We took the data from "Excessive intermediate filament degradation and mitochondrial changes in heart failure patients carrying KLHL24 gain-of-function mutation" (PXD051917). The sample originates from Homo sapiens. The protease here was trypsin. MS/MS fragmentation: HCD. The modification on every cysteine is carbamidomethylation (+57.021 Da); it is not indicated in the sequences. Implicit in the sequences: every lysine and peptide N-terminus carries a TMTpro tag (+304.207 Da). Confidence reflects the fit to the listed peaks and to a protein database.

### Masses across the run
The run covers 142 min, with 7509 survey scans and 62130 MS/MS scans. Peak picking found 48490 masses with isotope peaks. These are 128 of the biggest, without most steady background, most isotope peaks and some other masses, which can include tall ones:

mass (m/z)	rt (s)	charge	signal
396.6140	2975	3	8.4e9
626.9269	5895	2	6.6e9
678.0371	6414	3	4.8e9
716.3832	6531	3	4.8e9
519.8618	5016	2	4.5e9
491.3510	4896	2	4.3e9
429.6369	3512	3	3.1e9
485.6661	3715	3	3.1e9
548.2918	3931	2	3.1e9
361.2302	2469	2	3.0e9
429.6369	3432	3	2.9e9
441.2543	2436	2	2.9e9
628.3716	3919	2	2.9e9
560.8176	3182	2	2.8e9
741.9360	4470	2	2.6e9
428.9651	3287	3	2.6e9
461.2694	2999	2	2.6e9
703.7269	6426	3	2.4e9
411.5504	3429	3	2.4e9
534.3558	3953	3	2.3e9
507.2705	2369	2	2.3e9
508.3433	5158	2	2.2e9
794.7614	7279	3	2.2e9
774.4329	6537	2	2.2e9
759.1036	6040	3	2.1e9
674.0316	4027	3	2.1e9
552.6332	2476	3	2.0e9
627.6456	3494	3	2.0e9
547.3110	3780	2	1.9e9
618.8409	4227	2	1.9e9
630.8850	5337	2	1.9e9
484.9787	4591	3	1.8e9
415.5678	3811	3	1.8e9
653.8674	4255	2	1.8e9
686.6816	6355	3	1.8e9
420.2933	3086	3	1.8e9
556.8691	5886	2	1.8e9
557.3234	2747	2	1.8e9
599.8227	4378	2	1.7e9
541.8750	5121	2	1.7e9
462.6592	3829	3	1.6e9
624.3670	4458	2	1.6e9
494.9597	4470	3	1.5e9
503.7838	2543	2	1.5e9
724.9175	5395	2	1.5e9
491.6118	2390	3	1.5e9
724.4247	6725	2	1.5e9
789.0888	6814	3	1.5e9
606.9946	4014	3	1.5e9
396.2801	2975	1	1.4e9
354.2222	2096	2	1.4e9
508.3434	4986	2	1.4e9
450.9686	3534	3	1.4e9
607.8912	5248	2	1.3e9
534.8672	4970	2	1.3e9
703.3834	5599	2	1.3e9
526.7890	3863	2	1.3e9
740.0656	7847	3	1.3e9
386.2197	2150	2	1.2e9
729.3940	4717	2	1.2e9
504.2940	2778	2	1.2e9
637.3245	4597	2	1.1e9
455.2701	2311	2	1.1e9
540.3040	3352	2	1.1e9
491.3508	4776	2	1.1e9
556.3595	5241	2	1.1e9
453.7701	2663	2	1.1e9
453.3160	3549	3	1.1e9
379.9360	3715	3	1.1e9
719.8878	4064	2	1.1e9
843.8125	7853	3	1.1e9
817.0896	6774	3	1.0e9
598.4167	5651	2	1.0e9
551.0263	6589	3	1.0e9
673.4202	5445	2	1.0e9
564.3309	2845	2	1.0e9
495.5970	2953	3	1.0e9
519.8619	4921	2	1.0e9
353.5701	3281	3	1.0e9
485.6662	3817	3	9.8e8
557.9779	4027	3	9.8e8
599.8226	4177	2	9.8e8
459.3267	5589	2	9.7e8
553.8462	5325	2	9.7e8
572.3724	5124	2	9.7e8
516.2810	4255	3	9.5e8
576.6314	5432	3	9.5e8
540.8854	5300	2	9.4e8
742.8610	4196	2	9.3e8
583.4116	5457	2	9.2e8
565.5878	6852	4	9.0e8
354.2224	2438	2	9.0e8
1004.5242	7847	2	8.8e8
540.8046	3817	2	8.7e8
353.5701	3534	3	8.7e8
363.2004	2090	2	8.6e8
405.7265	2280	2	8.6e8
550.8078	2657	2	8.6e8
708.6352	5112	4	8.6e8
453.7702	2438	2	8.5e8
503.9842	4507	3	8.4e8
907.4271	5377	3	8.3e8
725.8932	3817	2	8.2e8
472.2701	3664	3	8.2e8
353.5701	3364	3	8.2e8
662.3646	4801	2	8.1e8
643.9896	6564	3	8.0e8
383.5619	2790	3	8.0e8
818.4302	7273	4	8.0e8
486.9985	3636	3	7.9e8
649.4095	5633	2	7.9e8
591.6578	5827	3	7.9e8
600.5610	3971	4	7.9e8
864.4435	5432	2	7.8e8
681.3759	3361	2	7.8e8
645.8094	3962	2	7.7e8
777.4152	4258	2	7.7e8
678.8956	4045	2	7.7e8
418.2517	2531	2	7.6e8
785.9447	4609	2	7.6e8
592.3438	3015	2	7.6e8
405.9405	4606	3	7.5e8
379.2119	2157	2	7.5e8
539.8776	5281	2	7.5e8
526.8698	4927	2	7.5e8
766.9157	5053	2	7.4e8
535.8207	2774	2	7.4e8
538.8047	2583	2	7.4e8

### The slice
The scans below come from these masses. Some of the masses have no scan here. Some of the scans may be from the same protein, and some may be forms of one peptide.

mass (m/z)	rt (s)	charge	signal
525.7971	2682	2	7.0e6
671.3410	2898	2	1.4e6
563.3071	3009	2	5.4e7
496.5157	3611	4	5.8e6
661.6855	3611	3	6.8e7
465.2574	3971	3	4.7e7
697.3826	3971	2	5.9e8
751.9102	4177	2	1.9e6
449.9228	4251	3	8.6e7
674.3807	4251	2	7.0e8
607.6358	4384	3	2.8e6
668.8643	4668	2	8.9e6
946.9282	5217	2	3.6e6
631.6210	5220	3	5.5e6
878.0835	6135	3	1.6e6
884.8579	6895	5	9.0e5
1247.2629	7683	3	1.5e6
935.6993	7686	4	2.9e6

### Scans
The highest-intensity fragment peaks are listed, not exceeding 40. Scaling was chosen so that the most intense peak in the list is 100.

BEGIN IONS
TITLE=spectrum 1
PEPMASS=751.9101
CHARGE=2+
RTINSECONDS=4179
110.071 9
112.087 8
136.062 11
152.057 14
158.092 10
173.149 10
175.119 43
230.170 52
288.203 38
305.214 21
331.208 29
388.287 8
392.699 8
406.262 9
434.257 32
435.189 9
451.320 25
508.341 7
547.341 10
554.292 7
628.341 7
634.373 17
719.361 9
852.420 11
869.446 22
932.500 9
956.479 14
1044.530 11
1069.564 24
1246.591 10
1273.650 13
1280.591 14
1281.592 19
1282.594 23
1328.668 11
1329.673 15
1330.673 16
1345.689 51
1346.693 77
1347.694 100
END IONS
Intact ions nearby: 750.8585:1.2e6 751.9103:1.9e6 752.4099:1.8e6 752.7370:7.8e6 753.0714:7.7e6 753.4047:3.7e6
Leading candidate: EISPGSGPGEIR [confident, 99%]
Protein: Band 4.1-like protein 2 (EPB41L2, O43491)
Marked peaks: imm R-NH3 = 112.09; y1-NH3 = 158.09; y1 = 175.12; y2 = 288.20; intact tag = 305.21; a1 = 406.26; b1 = 434.26; b2 = 547.34; y5-NH3 = 554.29; y6 = 628.34; b3 = 634.37; y9-NH3 = 852.42; y9 = 869.45; b7 = 932.50; y10 = 956.48; y11 = 1069.56

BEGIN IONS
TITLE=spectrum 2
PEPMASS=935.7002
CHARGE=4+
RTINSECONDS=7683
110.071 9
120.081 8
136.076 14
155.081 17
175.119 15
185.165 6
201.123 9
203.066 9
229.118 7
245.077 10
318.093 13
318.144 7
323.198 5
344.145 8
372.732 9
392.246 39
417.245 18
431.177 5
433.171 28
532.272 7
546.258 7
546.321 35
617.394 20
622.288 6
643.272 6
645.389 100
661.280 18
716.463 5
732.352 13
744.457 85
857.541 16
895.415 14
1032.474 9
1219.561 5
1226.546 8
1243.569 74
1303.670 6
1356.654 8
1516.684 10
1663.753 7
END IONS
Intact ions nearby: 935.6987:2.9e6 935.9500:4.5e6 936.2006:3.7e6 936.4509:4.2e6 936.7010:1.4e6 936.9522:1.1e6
Leading candidate: SPGVVISDDEPGYDLDLFCIPNHYAEDLER [confident, 99%]
Protein: Hypoxanthine-guanine phosphoribosyltransferase (HPRT1, P00492)
Marked peaks: imm H = 110.07; imm F = 120.08; imm Y = 136.08; internal PG = 155.08; y1 = 175.12; internal IS = 201.12; internal SD = 203.07; internal DL = 229.12; internal DE = 245.08; internal SDD = 318.09; internal PGY = 318.14; internal DLD = 344.15; b1 = 392.25; y3 = 417.25; internal ISDD = 431.18; internal PGYD = 433.17; y4 = 532.27; internal PGYDL = 546.26; b3 = 546.32; a4 = 617.39; y10++ = 622.29; b4 = 645.39; internal PGYDLD = 661.28; a5 = 716.46; y6 = 732.35; b5 = 744.46; b6 = 857.54; y7 = 895.42; y8 = 1032.47; y10-NH3 = 1226.55; y10 = 1243.57; b10 = 1303.67; y11 = 1356.65; y12 = 1516.68; y13 = 1663.75

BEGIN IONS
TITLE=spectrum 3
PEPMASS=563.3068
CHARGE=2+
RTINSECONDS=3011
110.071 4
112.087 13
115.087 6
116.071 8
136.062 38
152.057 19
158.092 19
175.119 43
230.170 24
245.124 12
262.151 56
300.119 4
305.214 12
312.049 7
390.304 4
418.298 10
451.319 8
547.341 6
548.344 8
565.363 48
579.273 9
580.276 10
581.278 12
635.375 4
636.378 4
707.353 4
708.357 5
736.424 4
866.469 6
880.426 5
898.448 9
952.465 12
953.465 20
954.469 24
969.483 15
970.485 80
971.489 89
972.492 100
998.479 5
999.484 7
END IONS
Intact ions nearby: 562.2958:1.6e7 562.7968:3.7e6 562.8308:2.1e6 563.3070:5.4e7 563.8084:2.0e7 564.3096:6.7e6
Leading candidate: LESTESR [confident, 98%]
Protein: Prelamin-A/C (LMNA, P02545)
Marked peaks: imm R-NH3 = 112.09; y1-NH3 = 158.09; y1 = 175.12; y2-NH3 = 245.12; y2 = 262.15; intact tag = 305.21; a1 = 390.30; b1 = 418.30; b2 = 547.34; y5 = 579.27

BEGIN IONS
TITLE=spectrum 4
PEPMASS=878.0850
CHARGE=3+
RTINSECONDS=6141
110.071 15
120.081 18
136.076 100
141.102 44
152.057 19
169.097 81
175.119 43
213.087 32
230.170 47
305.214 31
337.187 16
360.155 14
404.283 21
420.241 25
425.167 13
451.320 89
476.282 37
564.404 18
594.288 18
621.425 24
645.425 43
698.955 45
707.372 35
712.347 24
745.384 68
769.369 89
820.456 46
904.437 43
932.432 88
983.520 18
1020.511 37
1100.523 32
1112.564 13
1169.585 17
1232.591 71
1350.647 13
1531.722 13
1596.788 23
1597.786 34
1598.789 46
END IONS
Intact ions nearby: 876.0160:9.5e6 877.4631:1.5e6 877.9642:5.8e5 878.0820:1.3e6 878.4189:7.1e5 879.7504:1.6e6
Leading candidate: DYEGYPAPAMPDFQPGDTTVR via the M+1 peak [confident, 99%]
Protein: Very large A-kinase anchor protein (CRYBG3, Q68DQ2)
Marked peaks: imm F = 120.08; imm Y = 136.08; internal PA-CO = 141.10; internal PA = 169.10; y1 = 175.12; internal PD = 213.09; intact tag = 305.21; internal PAPA = 337.19; internal PDF = 360.16; b1 = 420.24; y4 = 476.28; b3 = 712.35; y7 = 745.38; b4 = 769.37; a5 = 904.44; b5 = 932.43; y9 = 1020.51; b7 = 1100.52; y11 = 1232.59; y14 = 1531.72

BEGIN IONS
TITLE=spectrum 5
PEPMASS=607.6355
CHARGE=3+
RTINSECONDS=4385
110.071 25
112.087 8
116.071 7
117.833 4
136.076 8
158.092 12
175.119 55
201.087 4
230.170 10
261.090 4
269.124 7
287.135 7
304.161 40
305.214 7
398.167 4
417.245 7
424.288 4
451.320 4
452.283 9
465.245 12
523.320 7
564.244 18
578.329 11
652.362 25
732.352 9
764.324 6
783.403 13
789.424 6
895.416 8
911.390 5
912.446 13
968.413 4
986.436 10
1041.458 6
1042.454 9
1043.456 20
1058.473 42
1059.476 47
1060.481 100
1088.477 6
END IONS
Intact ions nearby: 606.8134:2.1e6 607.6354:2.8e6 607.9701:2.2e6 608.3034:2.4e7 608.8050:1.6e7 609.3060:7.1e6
Relative to scan 2, this peptide measures about 1918.89 Da lighter. Shared peaks include that scan's y1, y3, y6 and y7.
Leading candidate: CIPNHYAEDLER [confident, 99%]
Protein: Hypoxanthine-guanine phosphoribosyltransferase (HPRT1, P00492)
Marked peaks: imm H = 110.07; imm R-NH3 = 112.09; imm Y = 136.08; y1-NH3 = 158.09; y1 = 175.12; y2-NH3 = 287.14; y2 = 304.16; intact tag = 305.21; y3 = 417.25; b1 = 465.25; b2 = 578.33; y6 = 732.35; b4 = 789.42; y7 = 895.42

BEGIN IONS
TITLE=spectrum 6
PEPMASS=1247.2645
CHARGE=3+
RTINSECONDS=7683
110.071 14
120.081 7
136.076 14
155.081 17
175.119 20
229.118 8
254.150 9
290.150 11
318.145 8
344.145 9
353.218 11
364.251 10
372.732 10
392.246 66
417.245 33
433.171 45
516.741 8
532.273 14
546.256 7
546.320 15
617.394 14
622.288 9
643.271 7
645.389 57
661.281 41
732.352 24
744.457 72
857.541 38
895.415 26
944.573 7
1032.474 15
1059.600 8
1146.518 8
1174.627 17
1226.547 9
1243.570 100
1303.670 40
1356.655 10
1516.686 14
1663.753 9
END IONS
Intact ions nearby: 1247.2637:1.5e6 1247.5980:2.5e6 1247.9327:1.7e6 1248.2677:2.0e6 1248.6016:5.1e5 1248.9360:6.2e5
Same neutral mass as scan 2, at another charge and at about the same time. Recurring here: that scan's y6, y7, y8, y10, y10++, y11, y12 and y13.
Leading candidate: SPGVVISDDEPGYDLDLFCIPNHYAEDLER [confident, 99%]
Protein: Hypoxanthine-guanine phosphoribosyltransferase (HPRT1, P00492)
Marked peaks: imm H = 110.07; imm F = 120.08; imm Y = 136.08; internal PG = 155.08; y1 = 175.12; internal DL = 229.12; internal PGV = 254.15; internal PGY = 318.15; internal DLD = 344.15; internal PGVV = 353.22; a1 = 364.25; b1 = 392.25; y3 = 417.25; internal PGYD = 433.17; y8++ = 516.74; y4 = 532.27; internal PGYDL = 546.26; b3 = 546.32; a4 = 617.39; y10++ = 622.29; b4 = 645.39; internal PGYDLD = 661.28; y6 = 732.35; b5 = 744.46; b6 = 857.54; y7 = 895.42; b7 = 944.57; y8 = 1032.47; b8 = 1059.60; y9 = 1146.52; b9 = 1174.63; y10-NH3 = 1226.55; y10 = 1243.57; b10 = 1303.67; y11 = 1356.66; y12 = 1516.69; y13 = 1663.75

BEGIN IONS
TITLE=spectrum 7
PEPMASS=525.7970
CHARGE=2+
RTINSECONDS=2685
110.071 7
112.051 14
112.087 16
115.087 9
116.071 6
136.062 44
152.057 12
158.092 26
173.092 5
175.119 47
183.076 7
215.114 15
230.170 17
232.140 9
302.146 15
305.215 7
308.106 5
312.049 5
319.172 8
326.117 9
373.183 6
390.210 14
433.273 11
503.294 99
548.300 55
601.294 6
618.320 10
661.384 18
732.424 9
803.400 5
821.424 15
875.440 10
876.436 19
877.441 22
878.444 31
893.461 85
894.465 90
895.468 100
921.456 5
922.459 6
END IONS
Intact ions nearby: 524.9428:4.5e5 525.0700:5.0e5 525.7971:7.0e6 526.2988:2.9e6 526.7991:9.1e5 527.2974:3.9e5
Leading candidate: QDIASGR [confident, 99%]
Protein: Band 4.1-like protein 2 (EPB41L2, O43491)
Marked peaks: imm R-NH3 = 112.09; y1-NH3 = 158.09; y1 = 175.12; y2-NH3 = 215.11; y2 = 232.14; y3-NH3 = 302.15; intact tag = 305.22; y3 = 319.17; y4-NH3 = 373.18; y4 = 390.21; b1 = 433.27; y5 = 503.29; b2 = 548.30; y6-NH3 = 601.29; y6 = 618.32; b3 = 661.38; b4 = 732.42

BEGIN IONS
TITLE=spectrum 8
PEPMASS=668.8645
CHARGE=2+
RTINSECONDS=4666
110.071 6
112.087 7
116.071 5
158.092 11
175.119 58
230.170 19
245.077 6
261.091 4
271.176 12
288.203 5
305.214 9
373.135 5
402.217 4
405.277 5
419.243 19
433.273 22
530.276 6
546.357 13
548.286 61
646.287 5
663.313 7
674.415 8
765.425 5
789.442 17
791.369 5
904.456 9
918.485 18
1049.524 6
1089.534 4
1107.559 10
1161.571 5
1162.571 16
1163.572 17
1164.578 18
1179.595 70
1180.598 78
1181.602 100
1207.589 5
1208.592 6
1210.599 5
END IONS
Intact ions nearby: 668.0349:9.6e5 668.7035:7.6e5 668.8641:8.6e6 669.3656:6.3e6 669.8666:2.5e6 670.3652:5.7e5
Leading candidate: QLQDEMLR [confident, 99%]
Protein: Prelamin-A/C (LMNA, P02545)
Marked peaks: imm R-NH3 = 112.09; y1-NH3 = 158.09; y1 = 175.12; internal DE = 245.08; internal EM = 261.09; y2-NH3 = 271.18; y2 = 288.20; intact tag = 305.21; internal QDE = 373.14; y3-NH3 = 402.22; a1 = 405.28; y3 = 419.24; b1 = 433.27; y4-H2O = 530.28; b2 = 546.36; y4 = 548.29; y5-NH3 = 646.29; y5 = 663.31; b3 = 674.42; b4 = 789.44; y6 = 791.37; y7 = 904.46; b5 = 918.49; b6 = 1049.52

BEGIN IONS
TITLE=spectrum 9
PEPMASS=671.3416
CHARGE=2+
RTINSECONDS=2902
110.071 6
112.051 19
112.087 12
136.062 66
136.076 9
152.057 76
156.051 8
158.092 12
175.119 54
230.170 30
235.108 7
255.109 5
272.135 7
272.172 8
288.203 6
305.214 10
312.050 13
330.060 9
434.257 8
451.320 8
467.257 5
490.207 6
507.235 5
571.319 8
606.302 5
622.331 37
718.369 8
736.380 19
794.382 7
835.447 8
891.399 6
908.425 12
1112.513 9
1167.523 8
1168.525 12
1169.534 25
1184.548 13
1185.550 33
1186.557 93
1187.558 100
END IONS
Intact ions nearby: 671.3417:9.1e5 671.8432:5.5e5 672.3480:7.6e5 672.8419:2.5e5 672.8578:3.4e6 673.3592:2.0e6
Leading candidate: ENSTVMSNR [confident, 99%]
Protein: Very large A-kinase anchor protein (CRYBG3, Q68DQ2)
Marked peaks: imm R-NH3 = 112.09; y1-NH3 = 158.09; y1 = 175.12; y2-NH3 = 272.14; intact tag = 305.21; b1 = 434.26; y4-NH3 = 490.21; y4 = 507.24; y5 = 606.30; b4-H2O = 718.37; b4 = 736.38; y7 = 794.38; b5 = 835.45; y8-NH3 = 891.40; y8 = 908.43

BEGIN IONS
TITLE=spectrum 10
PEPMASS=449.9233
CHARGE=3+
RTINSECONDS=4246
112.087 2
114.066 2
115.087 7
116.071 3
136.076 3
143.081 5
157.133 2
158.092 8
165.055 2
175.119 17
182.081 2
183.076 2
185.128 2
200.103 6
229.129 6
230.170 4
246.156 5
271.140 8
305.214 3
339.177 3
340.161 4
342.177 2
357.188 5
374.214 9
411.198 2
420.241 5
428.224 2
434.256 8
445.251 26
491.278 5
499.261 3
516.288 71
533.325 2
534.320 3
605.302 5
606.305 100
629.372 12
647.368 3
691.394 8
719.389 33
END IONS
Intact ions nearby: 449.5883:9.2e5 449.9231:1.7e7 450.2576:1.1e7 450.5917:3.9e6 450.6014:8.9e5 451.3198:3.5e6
Leading candidate: EGDLIAAQAR [confident, 99%]
Protein: Prelamin-A/C (LMNA, P02545)
Marked peaks: imm R-NH3 = 112.09; internal AA-CO = 115.09; internal AA = 143.08; internal IA-CO = 157.13; y1-NH3 = 158.09; y1 = 175.12; internal IA = 185.13; internal AQ = 200.10; y2-NH3 = 229.13; y2 = 246.16; internal AAQ = 271.14; intact tag = 305.21; internal AAQA = 342.18; y3-NH3 = 357.19; y3 = 374.21; y8-H2O++ = 420.24; y4-NH3 = 428.22; b1 = 434.26; y4 = 445.25; b2 = 491.28; y5-NH3 = 499.26; y5 = 516.29; b3 = 606.31; y6 = 629.37; a4 = 691.39; b4 = 719.39

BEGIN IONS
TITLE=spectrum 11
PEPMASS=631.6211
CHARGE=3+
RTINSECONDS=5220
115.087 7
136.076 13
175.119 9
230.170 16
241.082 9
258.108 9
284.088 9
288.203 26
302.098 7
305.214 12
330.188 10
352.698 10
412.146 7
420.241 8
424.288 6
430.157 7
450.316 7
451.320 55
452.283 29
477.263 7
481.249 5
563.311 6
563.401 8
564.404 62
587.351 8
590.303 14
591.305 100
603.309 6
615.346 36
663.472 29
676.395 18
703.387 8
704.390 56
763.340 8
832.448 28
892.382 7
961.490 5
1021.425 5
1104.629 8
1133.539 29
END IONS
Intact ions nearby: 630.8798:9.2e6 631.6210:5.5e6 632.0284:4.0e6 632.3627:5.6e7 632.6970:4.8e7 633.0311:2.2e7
Leading candidate: FYPCEECAEDLR [confident, 99%]
Protein: FAD-linked sulfhydryl oxidase ALR (GFER, P55789)
Marked peaks: imm Y = 136.08; y1 = 175.12; y2 = 288.20; intact tag = 305.21; a1 = 424.29; b1 = 452.28; a2 = 587.35; y5 = 603.31; b2 = 615.35; y6 = 763.34; y7 = 892.38; y8 = 1021.43
Probably mixed in: DGNIQEGDVVLK, 3+, precursor 632.36. Ions: y1 = 451.32; b2 = 477.26; y2 = 564.40; b3 = 591.31; y3 = 663.47; b4 = 704.39; b5 = 832.45; b6 = 961.49; b8 = 1133.54

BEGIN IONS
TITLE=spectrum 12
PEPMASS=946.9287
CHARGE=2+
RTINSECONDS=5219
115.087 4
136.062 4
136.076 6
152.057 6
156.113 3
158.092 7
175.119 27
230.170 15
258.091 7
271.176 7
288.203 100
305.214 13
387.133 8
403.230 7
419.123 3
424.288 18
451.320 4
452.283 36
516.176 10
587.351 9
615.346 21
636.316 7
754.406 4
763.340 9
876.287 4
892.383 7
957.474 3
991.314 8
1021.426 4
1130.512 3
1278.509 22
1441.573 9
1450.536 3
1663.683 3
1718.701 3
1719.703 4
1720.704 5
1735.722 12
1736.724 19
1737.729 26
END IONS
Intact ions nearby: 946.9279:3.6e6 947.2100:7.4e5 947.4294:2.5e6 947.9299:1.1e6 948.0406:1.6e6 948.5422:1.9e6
The same neutral mass as scan 11, at another charge and at about the same time. Recurring here: scan 11's b1, b2, y1, y2, y6, y7 and y8.
Leading candidate: FYPCEECAEDLR [confident, 99%]
Protein: FAD-linked sulfhydryl oxidase ALR (GFER, P55789)
Marked peaks: imm Y = 136.08; y1-NH3 = 158.09; y1 = 175.12; internal PC = 258.09; y2-NH3 = 271.18; y2 = 288.20; intact tag = 305.21; internal PCE = 387.13; y3 = 403.23; internal CEE = 419.12; a1 = 424.29; b1 = 452.28; internal PCEE = 516.18; a2 = 587.35; b2 = 615.35; y6 = 763.34; y7 = 892.38; y8 = 1021.43; b6 = 1130.51; y10 = 1278.51; y11 = 1441.57

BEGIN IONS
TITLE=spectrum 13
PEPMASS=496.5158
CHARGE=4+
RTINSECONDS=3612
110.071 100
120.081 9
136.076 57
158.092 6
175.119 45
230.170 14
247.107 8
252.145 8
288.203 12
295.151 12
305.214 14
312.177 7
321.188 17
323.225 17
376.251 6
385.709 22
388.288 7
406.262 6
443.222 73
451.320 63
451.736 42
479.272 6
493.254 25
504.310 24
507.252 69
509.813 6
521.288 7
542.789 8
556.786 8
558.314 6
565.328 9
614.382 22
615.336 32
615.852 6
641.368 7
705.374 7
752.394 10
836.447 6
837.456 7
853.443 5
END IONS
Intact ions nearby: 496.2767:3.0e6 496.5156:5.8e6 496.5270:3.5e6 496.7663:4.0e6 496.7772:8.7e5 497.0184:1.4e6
Leading candidate: AQHEDQVEQYK [confident, 99%]
Protein: Prelamin-A/C (LMNA, P02545)
Marked peaks: imm H = 110.07; imm Y = 136.08; intact tag = 305.21; b3++ = 321.19; b1 = 376.25; b4++ = 385.71; b5++ = 443.22; y1 = 451.32; b2 = 504.31; b6++ = 507.25; b7++ = 556.79; y2 = 614.38; b3 = 641.37; b4-H2O = 752.39

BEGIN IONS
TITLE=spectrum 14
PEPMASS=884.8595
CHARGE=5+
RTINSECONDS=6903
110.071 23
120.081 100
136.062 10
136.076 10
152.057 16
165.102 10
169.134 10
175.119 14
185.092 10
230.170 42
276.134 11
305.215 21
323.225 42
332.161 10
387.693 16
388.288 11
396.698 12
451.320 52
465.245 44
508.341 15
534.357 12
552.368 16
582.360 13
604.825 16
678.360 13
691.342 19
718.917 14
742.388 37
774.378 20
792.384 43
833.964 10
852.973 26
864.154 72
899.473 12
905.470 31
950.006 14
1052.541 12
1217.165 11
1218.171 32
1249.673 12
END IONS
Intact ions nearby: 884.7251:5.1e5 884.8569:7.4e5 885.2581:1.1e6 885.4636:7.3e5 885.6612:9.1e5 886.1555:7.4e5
Leading candidate: DAEGDIVKTEMTPVTVDMENIYQTHAEGDIGK via the M+1 peak [fairly confident, 85%] / anything else [doubtful, 15%]
Protein: Very large A-kinase anchor protein (CRYBG3, Q68DQ2)
Marked peaks: imm H = 110.07; imm Y = 136.08; intact tag = 305.22; y1 = 451.32; y2 = 508.34; b8++ = 718.92; b10++ = 833.96; b11++ = 899.47; b12++ = 950.01

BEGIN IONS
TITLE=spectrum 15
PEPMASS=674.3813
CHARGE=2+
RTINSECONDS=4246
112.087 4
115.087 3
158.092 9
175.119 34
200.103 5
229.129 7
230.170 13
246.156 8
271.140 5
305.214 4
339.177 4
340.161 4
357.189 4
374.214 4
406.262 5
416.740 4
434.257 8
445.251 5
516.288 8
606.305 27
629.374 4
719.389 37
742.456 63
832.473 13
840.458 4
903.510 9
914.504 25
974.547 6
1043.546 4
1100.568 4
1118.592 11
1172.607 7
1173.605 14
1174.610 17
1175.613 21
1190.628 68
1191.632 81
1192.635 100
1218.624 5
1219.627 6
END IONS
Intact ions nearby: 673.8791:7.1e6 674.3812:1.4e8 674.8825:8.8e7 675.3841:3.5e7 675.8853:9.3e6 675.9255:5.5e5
The same neutral mass as scan 10, in a different charge state and at about the same time. Recurring here: scan 10's b3, b4, y1, y2, y3, y4, y5 and y6.
Leading candidate: EGDLIAAQAR [confident, 99%]
Protein: Prelamin-A/C (LMNA, P02545)
Marked peaks: imm R-NH3 = 112.09; y1-NH3 = 158.09; y1 = 175.12; internal AQ = 200.10; y2-NH3 = 229.13; y2 = 246.16; internal AAQ = 271.14; intact tag = 305.21; y3-NH3 = 357.19; y3 = 374.21; a1 = 406.26; b1 = 434.26; y4 = 445.25; y5 = 516.29; b3 = 606.31; y6 = 629.37; b4 = 719.39; y7 = 742.46; b5 = 832.47; y8-NH3 = 840.46; b6 = 903.51; y9 = 914.50; b7 = 974.55

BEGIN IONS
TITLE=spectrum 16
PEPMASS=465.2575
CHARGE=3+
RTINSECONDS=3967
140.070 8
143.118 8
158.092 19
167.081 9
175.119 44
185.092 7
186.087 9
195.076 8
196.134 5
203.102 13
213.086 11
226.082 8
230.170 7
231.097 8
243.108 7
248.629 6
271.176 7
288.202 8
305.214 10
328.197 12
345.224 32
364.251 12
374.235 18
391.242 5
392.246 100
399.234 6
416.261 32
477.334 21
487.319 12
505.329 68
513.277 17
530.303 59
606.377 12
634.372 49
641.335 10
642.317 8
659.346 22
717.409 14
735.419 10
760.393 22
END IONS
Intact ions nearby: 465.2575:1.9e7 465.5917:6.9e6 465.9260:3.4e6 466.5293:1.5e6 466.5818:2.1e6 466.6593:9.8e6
Leading candidate: SLETENAGLR [confident, 99%]
Protein: Prelamin-A/C (LMNA, P02545)
Marked peaks: y1-NH3 = 158.09; y1 = 175.12; internal NA = 186.09; internal ET-CO = 203.10; internal ET-H2O = 213.09; internal ET = 231.10; internal NAG = 243.11; y2-NH3 = 271.18; y2 = 288.20; intact tag = 305.21; y3-NH3 = 328.20; y3 = 345.22; a1 = 364.25; b1 = 392.25; y4-NH3 = 399.23; y4 = 416.26; a2 = 477.33; b2-H2O = 487.32; b2 = 505.33; y5-NH3 = 513.28; y5 = 530.30; a3 = 606.38; b3 = 634.37; y6-H2O = 641.34; y6-NH3 = 642.32; y6 = 659.35; b4-H2O = 717.41; b4 = 735.42; y7 = 760.39

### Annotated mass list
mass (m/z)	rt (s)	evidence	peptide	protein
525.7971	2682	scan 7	QDIASGR	EPB41L2
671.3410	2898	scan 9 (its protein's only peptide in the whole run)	ENSTVMSNR	CRYBG3 (rests on one peptide)
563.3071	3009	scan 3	LESTESR	LMNA
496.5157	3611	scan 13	AQHEDQVEQYK	LMNA
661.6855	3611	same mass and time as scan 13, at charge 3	AQHEDQVEQYK	LMNA
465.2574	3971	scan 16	SLETENAGLR	LMNA
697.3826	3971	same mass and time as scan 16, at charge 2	SLETENAGLR	LMNA
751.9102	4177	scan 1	EISPGSGPGEIR	EPB41L2
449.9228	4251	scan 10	EGDLIAAQAR	LMNA
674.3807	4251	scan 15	EGDLIAAQAR	LMNA
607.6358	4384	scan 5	CIPNHYAEDLER	HPRT1
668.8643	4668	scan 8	QLQDEMLR	LMNA
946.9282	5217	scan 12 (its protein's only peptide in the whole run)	FYPCEECAEDLR	GFER (rests on one peptide)
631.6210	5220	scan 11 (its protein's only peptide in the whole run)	FYPCEECAEDLR	GFER (rests on one peptide)
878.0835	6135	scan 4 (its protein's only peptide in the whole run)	DYEGYPAPAMPDFQPGDTTVR via the M+1 peak	CRYBG3 (rests on one peptide)
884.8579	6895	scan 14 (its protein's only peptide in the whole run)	DAEGDIVKTEMTPVTVDMENIYQTHAEGDIGK via the M+1 peak	CRYBG3 (rests on one peptide)
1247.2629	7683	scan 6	SPGVVISDDEPGYDLDLFCIPNHYAEDLER	HPRT1
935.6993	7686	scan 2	SPGVVISDDEPGYDLDLFCIPNHYAEDLER	HPRT1

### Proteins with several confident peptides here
- Scans 1 and 7: 2 peptides of Band 4.1-like protein 2 (EPB41L2, O43491). These scans cover residues 319-325 and 713-724 of its 1005 residues.
- Scans 2, 5 and 6: 2 peptides of Hypoxanthine-guanine phosphoribosyltransferase (HPRT1, P00492). These scans cover residues 5-34 of its 218 residues.
- Scans 3, 8, 10, 13, 15 and 16: 5 peptides of Prelamin-A/C (LMNA, P02545). These scans cover residues 51-60, 124-133, 182-189, 250-260 and 421-427 of its 664 residues.
- Scans 4, 9 and 14: 3 peptides of Very large A-kinase anchor protein (CRYBG3, Q68DQ2). These scans cover residues 410-418, 1650-1681 and 1940-1960 of its 2970 residues.